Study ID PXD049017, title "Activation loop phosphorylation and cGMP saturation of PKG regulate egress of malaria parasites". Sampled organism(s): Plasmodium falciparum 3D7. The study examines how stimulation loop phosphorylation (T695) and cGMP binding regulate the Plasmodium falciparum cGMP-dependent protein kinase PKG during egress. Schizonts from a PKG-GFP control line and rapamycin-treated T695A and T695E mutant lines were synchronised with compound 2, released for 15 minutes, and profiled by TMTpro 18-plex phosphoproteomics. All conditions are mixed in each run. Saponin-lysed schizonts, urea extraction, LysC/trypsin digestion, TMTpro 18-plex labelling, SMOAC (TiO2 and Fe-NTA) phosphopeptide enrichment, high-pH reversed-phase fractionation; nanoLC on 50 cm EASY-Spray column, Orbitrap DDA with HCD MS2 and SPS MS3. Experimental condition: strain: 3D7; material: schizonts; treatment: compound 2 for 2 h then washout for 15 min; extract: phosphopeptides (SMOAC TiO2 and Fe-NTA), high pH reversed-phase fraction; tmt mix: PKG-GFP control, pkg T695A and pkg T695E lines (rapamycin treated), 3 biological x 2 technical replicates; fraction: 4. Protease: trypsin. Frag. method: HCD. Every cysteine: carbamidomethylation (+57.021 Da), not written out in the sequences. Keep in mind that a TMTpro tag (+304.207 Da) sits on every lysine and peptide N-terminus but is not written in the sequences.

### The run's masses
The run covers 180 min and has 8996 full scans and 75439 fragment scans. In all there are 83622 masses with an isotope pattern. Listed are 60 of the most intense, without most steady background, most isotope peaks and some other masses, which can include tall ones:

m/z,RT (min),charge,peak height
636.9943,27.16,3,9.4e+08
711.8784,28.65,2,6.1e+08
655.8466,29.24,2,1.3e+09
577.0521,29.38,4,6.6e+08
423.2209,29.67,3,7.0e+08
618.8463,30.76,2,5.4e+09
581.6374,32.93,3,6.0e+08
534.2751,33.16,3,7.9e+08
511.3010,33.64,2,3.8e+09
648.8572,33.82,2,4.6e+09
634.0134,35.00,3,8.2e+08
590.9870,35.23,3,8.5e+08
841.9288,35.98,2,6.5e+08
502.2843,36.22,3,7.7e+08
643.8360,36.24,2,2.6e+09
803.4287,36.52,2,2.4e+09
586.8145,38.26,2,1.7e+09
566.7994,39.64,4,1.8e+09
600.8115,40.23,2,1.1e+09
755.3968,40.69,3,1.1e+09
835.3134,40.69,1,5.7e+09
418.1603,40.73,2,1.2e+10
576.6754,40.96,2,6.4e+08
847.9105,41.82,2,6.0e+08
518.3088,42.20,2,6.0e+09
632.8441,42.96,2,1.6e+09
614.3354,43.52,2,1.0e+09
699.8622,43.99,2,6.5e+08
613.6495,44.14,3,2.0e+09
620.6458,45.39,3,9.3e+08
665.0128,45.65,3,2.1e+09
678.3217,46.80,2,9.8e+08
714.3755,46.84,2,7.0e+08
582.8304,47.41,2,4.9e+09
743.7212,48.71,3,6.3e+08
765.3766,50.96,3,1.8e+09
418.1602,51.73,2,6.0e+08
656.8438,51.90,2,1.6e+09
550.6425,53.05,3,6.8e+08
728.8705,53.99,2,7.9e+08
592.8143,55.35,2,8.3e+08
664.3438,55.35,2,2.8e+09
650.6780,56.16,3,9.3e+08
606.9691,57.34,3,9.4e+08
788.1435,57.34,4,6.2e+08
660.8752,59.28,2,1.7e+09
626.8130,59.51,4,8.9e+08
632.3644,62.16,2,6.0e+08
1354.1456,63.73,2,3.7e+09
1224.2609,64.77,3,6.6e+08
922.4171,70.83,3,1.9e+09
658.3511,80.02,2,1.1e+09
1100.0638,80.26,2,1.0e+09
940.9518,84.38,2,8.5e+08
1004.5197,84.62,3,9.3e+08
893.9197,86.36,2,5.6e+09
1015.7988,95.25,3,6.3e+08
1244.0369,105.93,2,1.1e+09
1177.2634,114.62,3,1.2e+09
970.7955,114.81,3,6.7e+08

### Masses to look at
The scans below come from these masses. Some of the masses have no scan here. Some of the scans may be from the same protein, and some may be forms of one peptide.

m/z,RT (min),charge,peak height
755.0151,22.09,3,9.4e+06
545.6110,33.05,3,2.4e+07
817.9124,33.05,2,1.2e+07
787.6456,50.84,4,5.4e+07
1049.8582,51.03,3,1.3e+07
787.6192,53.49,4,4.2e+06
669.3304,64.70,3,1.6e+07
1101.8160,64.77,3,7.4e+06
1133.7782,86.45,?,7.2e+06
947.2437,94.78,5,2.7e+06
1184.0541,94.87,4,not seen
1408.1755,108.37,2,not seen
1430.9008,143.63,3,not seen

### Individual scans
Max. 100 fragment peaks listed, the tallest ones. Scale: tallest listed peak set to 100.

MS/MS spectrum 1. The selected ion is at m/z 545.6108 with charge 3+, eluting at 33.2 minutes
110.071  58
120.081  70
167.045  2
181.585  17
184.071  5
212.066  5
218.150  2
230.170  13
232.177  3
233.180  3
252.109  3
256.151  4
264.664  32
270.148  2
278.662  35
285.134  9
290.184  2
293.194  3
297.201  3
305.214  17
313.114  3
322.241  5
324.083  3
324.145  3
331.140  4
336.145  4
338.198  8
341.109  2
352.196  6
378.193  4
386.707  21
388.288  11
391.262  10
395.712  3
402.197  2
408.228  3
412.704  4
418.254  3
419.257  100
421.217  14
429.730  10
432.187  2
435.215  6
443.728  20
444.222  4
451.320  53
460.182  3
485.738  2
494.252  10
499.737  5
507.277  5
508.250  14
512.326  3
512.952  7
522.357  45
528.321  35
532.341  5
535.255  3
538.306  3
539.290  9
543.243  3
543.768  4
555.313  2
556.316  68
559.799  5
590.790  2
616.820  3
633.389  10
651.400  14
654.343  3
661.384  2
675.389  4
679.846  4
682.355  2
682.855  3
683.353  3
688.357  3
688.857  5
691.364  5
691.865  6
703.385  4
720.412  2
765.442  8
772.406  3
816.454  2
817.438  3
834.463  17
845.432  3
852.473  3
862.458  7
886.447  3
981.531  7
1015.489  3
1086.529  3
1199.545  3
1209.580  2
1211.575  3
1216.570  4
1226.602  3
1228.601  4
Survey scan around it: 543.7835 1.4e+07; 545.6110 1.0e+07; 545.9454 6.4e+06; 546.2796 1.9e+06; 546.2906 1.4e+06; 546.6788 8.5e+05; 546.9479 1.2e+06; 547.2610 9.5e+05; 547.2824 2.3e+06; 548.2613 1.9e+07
Fragment ions:
y1 +K 451.320
y2 +A 522.357
y3 +E 651.400
y4 +N 765.442
y7 +HFS(ph) 1216.570
b1 +N 419.257
b2 +H 556.316
b2(2+) 278.662
b3 +F 703.385
b3(2+) 352.196
y3-H2O 633.389
y5-H3PO4 834.463
y6-H3PO4 981.531
y7-NH3 1199.545
y7-H3PO4(2+) 559.799
b2-H2O 538.306
b2-NH3 539.290
b2-NH3(2+) 270.148
b4-H3PO4 772.406
b4-H3PO4(2+) 386.707
b5-H3PO4 886.447
b5-H3PO4(2+) 443.728
b6-H3PO4 1015.489
b6-H3PO4(2+) 508.250
b7-H3PO4 1086.529
b7-H3PO4(2+) 543.768
a1 391.262
a2 528.321
a3 675.389
p-H3PO4(3+) 512.952
internal HF 285.134
H immonium 110.071
F immonium 120.081
tag ion 305.214
Best candidate: NHFS(ph)NEAK [99%]

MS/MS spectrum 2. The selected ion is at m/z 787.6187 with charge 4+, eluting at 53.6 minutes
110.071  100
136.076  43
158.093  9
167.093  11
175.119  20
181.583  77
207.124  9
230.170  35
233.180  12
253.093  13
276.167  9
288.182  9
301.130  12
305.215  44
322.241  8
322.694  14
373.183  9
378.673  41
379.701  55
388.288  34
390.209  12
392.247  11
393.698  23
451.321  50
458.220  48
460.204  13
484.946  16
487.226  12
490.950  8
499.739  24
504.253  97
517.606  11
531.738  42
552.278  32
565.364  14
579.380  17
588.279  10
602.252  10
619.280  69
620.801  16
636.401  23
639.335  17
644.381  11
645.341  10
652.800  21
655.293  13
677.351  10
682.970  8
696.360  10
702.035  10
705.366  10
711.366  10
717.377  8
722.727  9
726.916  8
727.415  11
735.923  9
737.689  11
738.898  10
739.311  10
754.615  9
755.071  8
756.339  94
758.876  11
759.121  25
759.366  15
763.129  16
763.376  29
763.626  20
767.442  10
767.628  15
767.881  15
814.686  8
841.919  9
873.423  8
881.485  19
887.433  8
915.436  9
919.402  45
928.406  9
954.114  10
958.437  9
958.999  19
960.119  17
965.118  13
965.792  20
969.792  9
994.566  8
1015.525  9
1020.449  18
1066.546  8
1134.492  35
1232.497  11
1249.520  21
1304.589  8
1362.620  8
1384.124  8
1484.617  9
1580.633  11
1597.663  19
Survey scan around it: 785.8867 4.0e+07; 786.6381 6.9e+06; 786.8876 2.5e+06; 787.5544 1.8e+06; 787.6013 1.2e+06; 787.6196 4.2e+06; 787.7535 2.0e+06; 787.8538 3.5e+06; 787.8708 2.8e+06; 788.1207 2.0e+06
Fragment ions:
y1 +R 175.119
y2 +T 276.167
y3 +N 390.209
y4 +N 504.253
y5 +D 619.280
y6 +H 756.339
y6(2+) 378.673
y7 +Y 919.402
y7(2+) 460.204
y8 +T 1020.449
y9 +N 1134.492
y10 +D 1249.520
y13 +NAY 1597.663
b2(2+) +RN 288.182
b7(3+) 517.606
y1-NH3 158.093
y3-NH3 373.183
y4-NH3 487.226
y5-NH3 602.252
y6-NH3 739.311
y10-NH3 1232.497
y13-NH3 1580.633
b3-H3PO4 644.381
b3-H3PO4(2+) 322.694
b7-H3PO4(2+) 726.916
b12-H3PO4(2+) 1015.525
p-H3PO4(4+) 763.129
H immonium 110.071
Y immonium 136.076
tag ion 305.215
b7-H3PO4(2+)+i 727.415
p-H3PO4(4+)+i 763.376
p-H3PO4(4+)+2i 763.626
Best candidate: RNS(ph)NKFDNAYDNTYHDNNTR [99%]

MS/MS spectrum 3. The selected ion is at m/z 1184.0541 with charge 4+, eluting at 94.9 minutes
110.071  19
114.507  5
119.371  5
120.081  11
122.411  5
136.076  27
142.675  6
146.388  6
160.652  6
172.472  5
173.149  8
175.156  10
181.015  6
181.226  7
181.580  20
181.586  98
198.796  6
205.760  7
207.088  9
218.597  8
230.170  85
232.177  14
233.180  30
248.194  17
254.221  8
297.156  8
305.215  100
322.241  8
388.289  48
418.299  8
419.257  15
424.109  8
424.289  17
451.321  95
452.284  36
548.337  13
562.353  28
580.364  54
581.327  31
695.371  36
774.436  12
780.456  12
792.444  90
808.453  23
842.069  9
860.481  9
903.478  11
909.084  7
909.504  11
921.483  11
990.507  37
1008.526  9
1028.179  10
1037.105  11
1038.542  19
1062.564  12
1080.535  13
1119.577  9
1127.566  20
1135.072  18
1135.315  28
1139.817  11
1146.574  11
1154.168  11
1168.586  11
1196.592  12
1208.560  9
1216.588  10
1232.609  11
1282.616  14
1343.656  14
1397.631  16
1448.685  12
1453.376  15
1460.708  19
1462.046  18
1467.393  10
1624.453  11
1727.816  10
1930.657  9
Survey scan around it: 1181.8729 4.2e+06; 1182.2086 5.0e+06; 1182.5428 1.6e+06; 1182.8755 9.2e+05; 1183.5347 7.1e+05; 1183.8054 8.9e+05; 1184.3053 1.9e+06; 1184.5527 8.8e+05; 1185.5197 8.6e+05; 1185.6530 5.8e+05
Fragment ions:
y1 +K 451.321
y2 +E 580.364
y4 +PD 792.444
y5 +E 921.483
y14(2+) 1208.560
b1 +F 452.284
b2 +E 581.327
b3 +N 695.371
b4 +I 808.453
b5 +T 909.504
b6 +E 1038.542
b8 +ED 1282.616
b9 +D 1397.631
y2-H2O 562.353
y4-H2O 774.436
y5-H2O 903.478
y6-H3PO4 990.507
y7-H3PO4 1127.566
a1 424.289
a4 780.456
H immonium 110.071
F immonium 120.081
tag ion 305.215
Best candidate: FENITEEDDKENEDDSKEIFS(ph)HS(ph)EPDEK isolated at M+1 [60%]; else FENITEEDDKENEDDS(ph)KEIFSHS(ph)EPDEK isolated at M+1 [35%]
These differ only in where the modification sits.

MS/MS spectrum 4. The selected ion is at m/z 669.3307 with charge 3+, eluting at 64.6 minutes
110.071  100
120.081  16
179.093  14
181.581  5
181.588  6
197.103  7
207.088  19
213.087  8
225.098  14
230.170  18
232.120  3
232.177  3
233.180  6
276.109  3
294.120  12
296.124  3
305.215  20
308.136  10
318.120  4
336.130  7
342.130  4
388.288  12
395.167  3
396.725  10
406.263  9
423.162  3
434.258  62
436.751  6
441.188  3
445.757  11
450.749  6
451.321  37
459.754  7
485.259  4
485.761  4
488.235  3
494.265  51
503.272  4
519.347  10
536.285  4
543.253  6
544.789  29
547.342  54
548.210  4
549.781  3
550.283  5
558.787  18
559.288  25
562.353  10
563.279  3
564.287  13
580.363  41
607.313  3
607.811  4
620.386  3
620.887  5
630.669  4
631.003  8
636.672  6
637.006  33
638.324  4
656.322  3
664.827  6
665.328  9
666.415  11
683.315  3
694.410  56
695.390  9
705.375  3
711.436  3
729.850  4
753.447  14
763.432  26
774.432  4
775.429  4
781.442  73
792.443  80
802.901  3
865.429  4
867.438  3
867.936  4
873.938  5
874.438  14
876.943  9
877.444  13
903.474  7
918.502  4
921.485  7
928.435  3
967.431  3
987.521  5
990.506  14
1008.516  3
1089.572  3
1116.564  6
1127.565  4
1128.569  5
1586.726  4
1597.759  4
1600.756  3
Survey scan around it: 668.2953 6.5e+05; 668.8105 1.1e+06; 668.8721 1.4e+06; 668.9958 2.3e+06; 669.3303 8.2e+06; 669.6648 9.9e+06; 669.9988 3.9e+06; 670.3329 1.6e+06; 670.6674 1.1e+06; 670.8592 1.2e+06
Fragment ions:
y1 +K 451.321
y2 +E 580.363
y3 +D 695.390
y4 +P 792.443
y4(2+) 396.725
y5 +E 921.485
b1 +E 434.258
b2 +I 547.342
b3 +F 694.410
b4 +S 781.442
b5 +H 918.502
b5(2+) 459.754
b6(2+) +S(ph) 543.253
y2-H2O 562.353
y4-H2O 774.432
y5-H2O 903.474
y6-H3PO4 990.506
y7-H3PO4 1127.565
y7-H3PO4(2+) 564.287
b4-H2O 763.432
b5-H2O(2+) 450.749
b6-H3PO4 987.521
b6-H3PO4(2+) 494.265
b7-H3PO4 1116.564
b7-H3PO4(2+) 558.787
b8-H3PO4(2+) 607.313
b9-H3PO4(2+) 664.827
a1 406.263
a2 519.347
a3 666.415
a4 753.447
p-H3PO4(3+) 636.672
internal SH-CO 197.103
internal SH-H2O 207.088
internal PD 213.087
internal SH 225.098
internal EPD 342.130
H immonium 110.071
F immonium 120.081
tag ion 305.215
b7-H3PO4(2+)+i 559.288
b8-H3PO4(2+)+i 607.811
b9-H3PO4(2+)+i 665.328
y7-H3PO4+i 1128.569
Best candidate: EIFSHS(ph)EPDEK [99%]

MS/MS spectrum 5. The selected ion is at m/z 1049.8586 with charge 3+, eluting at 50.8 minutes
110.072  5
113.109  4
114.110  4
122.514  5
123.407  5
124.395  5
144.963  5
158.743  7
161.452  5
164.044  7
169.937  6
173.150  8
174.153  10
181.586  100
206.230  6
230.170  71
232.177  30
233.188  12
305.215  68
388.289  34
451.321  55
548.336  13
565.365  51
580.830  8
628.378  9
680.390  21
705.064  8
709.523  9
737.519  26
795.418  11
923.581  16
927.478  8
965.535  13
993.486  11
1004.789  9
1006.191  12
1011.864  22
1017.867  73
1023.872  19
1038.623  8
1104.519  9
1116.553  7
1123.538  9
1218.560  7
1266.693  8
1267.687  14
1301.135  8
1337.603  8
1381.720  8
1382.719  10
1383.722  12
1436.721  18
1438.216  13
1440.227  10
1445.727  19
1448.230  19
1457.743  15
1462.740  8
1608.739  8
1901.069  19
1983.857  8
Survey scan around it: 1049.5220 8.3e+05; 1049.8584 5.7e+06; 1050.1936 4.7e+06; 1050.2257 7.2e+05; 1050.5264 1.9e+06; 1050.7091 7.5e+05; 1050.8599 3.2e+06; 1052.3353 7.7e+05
Fragment ions:
y1 +K 451.321
y2 +N 565.365
y3 +D 680.390
y4 +D 795.418
b1 +K 737.519
b3 +GE 923.581
b6 +NND 1266.693
b7 +D 1381.720
y2-NH3 548.336
y6-H3PO4 993.486
a1 709.523
tag ion 305.215
b7+i 1382.719
b7+2i 1383.722
Best candidate: KGENNDDKDQS(ph)EDDNK [99%]

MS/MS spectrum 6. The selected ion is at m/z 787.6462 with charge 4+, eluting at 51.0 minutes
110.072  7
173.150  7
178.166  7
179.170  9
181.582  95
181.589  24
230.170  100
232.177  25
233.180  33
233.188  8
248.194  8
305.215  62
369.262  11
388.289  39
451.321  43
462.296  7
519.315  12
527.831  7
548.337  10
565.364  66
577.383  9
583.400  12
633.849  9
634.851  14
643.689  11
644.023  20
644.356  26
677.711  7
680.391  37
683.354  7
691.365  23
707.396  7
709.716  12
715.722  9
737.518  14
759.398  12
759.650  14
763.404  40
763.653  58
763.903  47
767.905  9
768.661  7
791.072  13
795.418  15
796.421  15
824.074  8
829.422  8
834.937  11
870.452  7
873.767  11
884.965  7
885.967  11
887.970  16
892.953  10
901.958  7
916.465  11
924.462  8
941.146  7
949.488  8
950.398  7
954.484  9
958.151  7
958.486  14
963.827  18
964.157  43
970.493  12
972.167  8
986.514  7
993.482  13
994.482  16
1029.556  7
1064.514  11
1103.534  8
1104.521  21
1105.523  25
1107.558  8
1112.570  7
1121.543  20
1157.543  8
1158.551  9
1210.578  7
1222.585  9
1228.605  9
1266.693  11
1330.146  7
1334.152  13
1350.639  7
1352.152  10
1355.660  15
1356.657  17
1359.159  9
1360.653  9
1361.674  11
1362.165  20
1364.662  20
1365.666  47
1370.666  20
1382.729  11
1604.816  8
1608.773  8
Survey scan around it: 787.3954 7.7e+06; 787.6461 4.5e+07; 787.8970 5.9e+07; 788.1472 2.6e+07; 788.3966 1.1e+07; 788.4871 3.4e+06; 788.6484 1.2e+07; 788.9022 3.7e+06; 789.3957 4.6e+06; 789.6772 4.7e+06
Same neutral mass as scan 5, in a different charge state and at about the same time. Shared peaks include scan 5's b1, b6, y1, y2, y3 and y4.
Fragment ions:
y1 +K 451.321
y2 +N 565.364
y3 +D 680.391
y4 +D 795.418
y5 +E 924.462
b1 +K 737.518
b1(2+) 369.262
b3(2+) +GE 462.296
b4(2+) +N 519.315
b6 +ND 1266.693
b6(2+) 633.849
b7(2+) +D 691.365
b9(3+) +KD 643.689
y2-NH3 548.337
y6-H3PO4 993.482
y7-H3PO4 1121.543
y9-H3PO4(2+) 834.937
tag ion 305.215
b9(3+)+i 644.023
b9(3+)+2i 644.356
y6-H3PO4+i 994.482
Best candidate: KGENNDDKDQS(ph)EDDNK [99%]

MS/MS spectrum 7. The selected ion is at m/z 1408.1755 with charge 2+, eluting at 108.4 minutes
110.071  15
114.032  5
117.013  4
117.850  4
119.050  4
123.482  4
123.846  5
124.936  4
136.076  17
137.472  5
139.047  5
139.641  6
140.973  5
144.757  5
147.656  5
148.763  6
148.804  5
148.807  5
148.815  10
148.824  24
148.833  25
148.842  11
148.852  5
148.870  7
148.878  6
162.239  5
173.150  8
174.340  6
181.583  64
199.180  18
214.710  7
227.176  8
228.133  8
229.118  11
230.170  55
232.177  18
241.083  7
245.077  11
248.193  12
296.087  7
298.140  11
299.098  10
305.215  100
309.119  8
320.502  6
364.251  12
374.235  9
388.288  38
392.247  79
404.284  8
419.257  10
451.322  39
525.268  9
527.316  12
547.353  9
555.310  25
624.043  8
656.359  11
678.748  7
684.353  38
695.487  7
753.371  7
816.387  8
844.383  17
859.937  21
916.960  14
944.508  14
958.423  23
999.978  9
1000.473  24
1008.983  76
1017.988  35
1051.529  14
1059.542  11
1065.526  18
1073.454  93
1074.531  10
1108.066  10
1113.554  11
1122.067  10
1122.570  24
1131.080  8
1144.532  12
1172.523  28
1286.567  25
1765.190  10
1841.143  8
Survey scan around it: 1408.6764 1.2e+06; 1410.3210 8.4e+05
Fragment ions:
b1 +S 392.247
b2 +Y 555.310
b3 +E 684.353
b4 +C 844.383
b5 +N 958.423
b6 +D 1073.454
b7 +V 1172.523
b8 +N 1286.567
b9(2+) +K 859.937
b10(2+) +N 916.960
b12-H3PO4(2+) 1008.983
b13-H3PO4(2+) 1065.526
b14-H3PO4(2+) 1122.067
a1 364.251
a2 527.316
a3 656.359
a4 816.387
a7 1144.532
Y immonium 136.076
tag ion 305.215
b14-H3PO4(2+)+i 1122.570
Best candidate: SYECNDVNKNS(ph)DIIILDD [99%]

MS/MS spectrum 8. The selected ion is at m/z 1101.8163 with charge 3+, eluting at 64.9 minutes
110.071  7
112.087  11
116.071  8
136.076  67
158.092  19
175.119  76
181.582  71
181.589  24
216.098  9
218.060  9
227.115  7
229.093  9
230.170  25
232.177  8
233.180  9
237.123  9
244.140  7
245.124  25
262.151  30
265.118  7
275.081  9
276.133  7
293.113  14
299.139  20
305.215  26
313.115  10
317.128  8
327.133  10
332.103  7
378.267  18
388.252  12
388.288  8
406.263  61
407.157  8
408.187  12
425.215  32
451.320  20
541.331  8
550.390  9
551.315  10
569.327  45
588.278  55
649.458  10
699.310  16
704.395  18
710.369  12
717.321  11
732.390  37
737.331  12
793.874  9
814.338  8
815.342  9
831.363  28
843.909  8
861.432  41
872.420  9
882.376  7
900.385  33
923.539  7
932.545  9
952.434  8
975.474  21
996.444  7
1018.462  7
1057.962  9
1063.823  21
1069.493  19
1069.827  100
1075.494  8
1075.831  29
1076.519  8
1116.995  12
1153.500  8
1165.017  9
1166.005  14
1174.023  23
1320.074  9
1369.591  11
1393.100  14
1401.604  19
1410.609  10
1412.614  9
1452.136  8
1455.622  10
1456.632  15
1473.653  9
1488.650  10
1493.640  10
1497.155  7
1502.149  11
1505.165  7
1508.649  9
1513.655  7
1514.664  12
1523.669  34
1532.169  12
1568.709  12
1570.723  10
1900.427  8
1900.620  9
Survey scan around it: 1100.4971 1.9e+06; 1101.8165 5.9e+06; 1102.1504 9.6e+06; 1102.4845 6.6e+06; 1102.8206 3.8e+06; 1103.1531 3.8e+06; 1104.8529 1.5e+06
Fragment ions:
y1 +R 175.119
y2 +S 262.151
y3 +Y 425.215
y4 +Y 588.278
y5 +E 717.321
y6 +N 831.363
b1 +T 406.263
b2 +Y 569.327
b3 +Y 732.390
b4 +E 861.432
b5 +N 975.474
b6 +T 1076.519
y1-NH3 158.092
y2-H2O 244.140
y2-NH3 245.124
y3-NH3 408.187
y5-H2O 699.310
y6-NH3 814.338
y7-H3PO4 900.385
b2-H2O 551.315
a1 378.267
a2 541.331
a3 704.395
internal NT 216.098
internal CG 218.060
internal NN 229.093
internal YE-CO 265.118
internal NC 275.081
internal YE 293.113
internal YY-CO 299.139
internal CGV 317.128
internal YY 327.133
internal NCG 332.103
internal YEN 407.157
R-NH3 immonium 112.087
Y immonium 136.076
tag ion 305.215
Best candidate: TYYENTNNCGVLSNTNRS(ph)NEYYSR [95%]

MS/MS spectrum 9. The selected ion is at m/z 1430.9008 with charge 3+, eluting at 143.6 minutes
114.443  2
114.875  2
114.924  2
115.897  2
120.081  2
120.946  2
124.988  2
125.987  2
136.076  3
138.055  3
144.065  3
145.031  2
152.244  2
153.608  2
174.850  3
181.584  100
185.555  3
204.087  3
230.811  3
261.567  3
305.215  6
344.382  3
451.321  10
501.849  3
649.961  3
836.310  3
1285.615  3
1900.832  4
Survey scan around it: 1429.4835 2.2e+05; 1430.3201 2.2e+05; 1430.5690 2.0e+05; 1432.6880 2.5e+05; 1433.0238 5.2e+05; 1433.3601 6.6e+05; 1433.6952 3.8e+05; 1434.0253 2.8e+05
Fragment ions: none
Best candidate: unassigned

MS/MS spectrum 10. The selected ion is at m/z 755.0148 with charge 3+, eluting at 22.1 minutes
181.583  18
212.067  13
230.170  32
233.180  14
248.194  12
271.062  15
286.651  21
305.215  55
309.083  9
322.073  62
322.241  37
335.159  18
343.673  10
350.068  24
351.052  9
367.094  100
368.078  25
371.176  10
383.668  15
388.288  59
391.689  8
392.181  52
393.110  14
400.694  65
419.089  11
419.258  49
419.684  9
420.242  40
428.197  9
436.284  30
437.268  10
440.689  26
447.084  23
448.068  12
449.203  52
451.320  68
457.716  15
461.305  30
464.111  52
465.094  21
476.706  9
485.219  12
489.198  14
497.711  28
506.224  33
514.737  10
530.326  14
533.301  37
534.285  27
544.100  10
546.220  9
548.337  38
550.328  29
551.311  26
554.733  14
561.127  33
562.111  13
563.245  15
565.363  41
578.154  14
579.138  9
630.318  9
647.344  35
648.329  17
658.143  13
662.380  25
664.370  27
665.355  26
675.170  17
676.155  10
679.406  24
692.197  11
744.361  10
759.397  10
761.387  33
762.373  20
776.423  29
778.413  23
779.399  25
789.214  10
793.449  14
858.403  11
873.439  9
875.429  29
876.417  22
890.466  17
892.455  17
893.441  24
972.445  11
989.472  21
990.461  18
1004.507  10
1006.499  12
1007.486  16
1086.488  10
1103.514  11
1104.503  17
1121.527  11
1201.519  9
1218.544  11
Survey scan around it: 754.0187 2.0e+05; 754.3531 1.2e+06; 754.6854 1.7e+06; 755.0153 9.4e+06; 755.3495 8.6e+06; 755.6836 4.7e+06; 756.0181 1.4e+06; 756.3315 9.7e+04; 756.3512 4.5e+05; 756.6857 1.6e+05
Fragment ions: none
Best candidate: unassigned

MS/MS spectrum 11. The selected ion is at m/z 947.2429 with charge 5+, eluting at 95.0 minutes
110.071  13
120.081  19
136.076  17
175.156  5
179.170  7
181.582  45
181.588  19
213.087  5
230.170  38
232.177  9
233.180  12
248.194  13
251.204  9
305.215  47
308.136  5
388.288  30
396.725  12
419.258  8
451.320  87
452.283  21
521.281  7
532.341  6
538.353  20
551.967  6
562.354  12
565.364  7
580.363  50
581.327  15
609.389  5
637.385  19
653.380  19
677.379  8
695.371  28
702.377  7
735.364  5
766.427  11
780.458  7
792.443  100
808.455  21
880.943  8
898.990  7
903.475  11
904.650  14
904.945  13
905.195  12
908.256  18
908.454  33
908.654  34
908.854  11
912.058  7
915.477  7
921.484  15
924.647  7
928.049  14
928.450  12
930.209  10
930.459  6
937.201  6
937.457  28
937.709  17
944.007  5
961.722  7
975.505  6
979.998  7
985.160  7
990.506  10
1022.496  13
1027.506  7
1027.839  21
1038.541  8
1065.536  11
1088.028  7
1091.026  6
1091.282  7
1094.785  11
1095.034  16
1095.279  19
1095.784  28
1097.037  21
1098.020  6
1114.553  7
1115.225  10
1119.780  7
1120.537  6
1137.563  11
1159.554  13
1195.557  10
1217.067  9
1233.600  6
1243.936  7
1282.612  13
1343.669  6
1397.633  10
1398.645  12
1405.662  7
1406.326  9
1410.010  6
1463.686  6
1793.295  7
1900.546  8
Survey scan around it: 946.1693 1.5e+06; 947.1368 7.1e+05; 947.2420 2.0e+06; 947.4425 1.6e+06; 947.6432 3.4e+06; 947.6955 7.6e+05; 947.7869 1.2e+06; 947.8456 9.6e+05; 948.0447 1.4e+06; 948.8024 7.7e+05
Compared with scan 4, the neutral mass is about 2726.21 Da heavier. Recurring here: scan 4's y1, y2, y4, y4(2+) and y5.
Fragment ions:
y1 +K 451.320
y2 +E 580.363
y4 +PD 792.443
y4(2+) 396.725
y5 +E 921.484
b1 +F 452.283
b2 +E 581.327
b3 +N 695.371
b4 +I 808.455
b6 +TE 1038.541
b8 +ED 1282.612
b9 +D 1397.633
b10(2+) +K 915.477
b11(2+) +E 979.998
b18(3+) 1027.506
y2-H2O 562.354
y3-H2O 677.379
y5-H2O 903.475
y6-H3PO4 990.506
y14-H3PO4(2+) 1159.554
y15-H3PO4(2+) 1217.067
a4 780.458
H immonium 110.071
F immonium 120.081
tag ion 305.215
b18(3+)+i 1027.839
b9+i 1398.645
Best candidate: FENITEEDDKENEDDSKEIFS(ph)HS(ph)EPDEK [55%]; else FENITEEDDKENEDDS(ph)KEIFSHS(ph)EPDEK [25%]; else FENITEEDDKENEDDS(ph)KEIFS(ph)HSEPDEK [15%]
These differ only in where the modification sits.

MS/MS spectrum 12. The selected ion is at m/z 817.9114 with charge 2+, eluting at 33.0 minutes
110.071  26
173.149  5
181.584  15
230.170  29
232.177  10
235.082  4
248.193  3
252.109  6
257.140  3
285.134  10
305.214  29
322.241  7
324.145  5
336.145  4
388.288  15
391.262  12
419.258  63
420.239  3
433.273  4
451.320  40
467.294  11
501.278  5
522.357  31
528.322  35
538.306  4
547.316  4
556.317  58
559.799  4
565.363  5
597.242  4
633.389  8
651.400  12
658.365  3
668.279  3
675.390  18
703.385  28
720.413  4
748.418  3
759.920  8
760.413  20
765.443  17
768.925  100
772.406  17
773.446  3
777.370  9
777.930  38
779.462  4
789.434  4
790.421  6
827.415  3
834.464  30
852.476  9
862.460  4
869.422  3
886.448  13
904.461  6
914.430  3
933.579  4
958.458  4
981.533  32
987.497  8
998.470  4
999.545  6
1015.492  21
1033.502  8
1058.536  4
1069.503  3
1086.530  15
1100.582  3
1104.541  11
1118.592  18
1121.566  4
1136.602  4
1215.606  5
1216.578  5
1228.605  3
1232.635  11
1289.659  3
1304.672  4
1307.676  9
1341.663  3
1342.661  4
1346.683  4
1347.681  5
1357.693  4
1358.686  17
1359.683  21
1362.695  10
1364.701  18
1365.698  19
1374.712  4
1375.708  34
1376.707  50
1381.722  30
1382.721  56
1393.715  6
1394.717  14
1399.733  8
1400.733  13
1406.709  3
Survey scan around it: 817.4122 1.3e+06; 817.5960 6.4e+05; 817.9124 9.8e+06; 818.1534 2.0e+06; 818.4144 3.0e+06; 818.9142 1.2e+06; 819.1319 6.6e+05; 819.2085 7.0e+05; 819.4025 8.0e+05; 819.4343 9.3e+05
The same neutral mass as scan 1, in a different charge state and at about the same time. Shared peaks include scan 1's b1, b2, b3, y1, y2, y3, y4 and y7.
Fragment ions:
y1 +K 451.320
y2 +A 522.357
y3 +E 651.400
y4 +N 765.443
y7 +HFS(ph) 1216.578
b1 +N 419.258
b2 +H 556.317
b3 +F 703.385
y3-H2O 633.389
y4-NH3 748.418
y5-H3PO4 834.464
y5-H2O 914.430
y6-H3PO4 981.533
y7-H3PO4 1118.592
y7-H3PO4(2+) 559.799
b2-H2O 538.306
b4-H3PO4 772.406
b5-H3PO4 886.448
b6-H3PO4 1015.492
b7-H3PO4 1086.530
a1 391.262
a2 528.322
a3 675.390
p-H3PO4(2+) 768.925
internal HF-CO 257.140
internal HF 285.134
H immonium 110.071
tag ion 305.214
Best candidate: NHFS(ph)NEAK [99%]

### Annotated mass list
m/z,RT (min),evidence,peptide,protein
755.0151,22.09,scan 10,unlabelled,-
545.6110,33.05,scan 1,NHFS(ph)NEAK,RecQ mediated genome instability protein 1 OB-fold domain-containing protein (Q8IJP1)
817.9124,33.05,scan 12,NHFS(ph)NEAK,RecQ mediated genome instability protein 1 OB-fold domain-containing protein (Q8IJP1)
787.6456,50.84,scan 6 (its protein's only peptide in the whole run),KGENNDDKDQS(ph)EDDNK,Uncharacterized protein (A0A5K1K826) (rests on one peptide)
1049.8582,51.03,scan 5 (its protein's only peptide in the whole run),KGENNDDKDQS(ph)EDDNK,Uncharacterized protein (A0A5K1K826) (rests on one peptide)
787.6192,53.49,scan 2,RNS(ph)NKFDNAYDNTYHDNNTR,RecQ mediated genome instability protein 1 OB-fold domain-containing protein (Q8IJP1)
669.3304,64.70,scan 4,EIFSHS(ph)EPDEK,RecQ mediated genome instability protein 1 OB-fold domain-containing protein (Q8IJP1)
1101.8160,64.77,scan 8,TYYENTNNCGVLSNTNRS(ph)NEYYSR,RecQ mediated genome instability protein 1 OB-fold domain-containing protein (Q8IJP1)
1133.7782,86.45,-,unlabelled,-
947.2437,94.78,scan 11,FENITEEDDKENEDDSKEIFS(ph)HS(ph)EPDEK (site uncertain),RecQ mediated genome instability protein 1 OB-fold domain-containing protein (Q8IJP1)
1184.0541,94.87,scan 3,FENITEEDDKENEDDSKEIFS(ph)HS(ph)EPDEK isolated at M+1 (site uncertain),RecQ mediated genome instability protein 1 OB-fold domain-containing protein (Q8IJP1)
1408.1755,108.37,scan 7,SYECNDVNKNS(ph)DIIILDD,RecQ mediated genome instability protein 1 OB-fold domain-containing protein (Q8IJP1)
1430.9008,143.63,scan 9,unlabelled,-

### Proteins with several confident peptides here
- Scans 1, 2, 3, 4, 7, 8, 11 and 12: 6 peptides of RecQ mediated genome instability protein 1 OB-fold domain-containing protein (PF3D7_1015400, Q8IJP1). These scans cover residues 90-117, 288-311, 532-551, 582-589 and 756-773 of its 773 residues.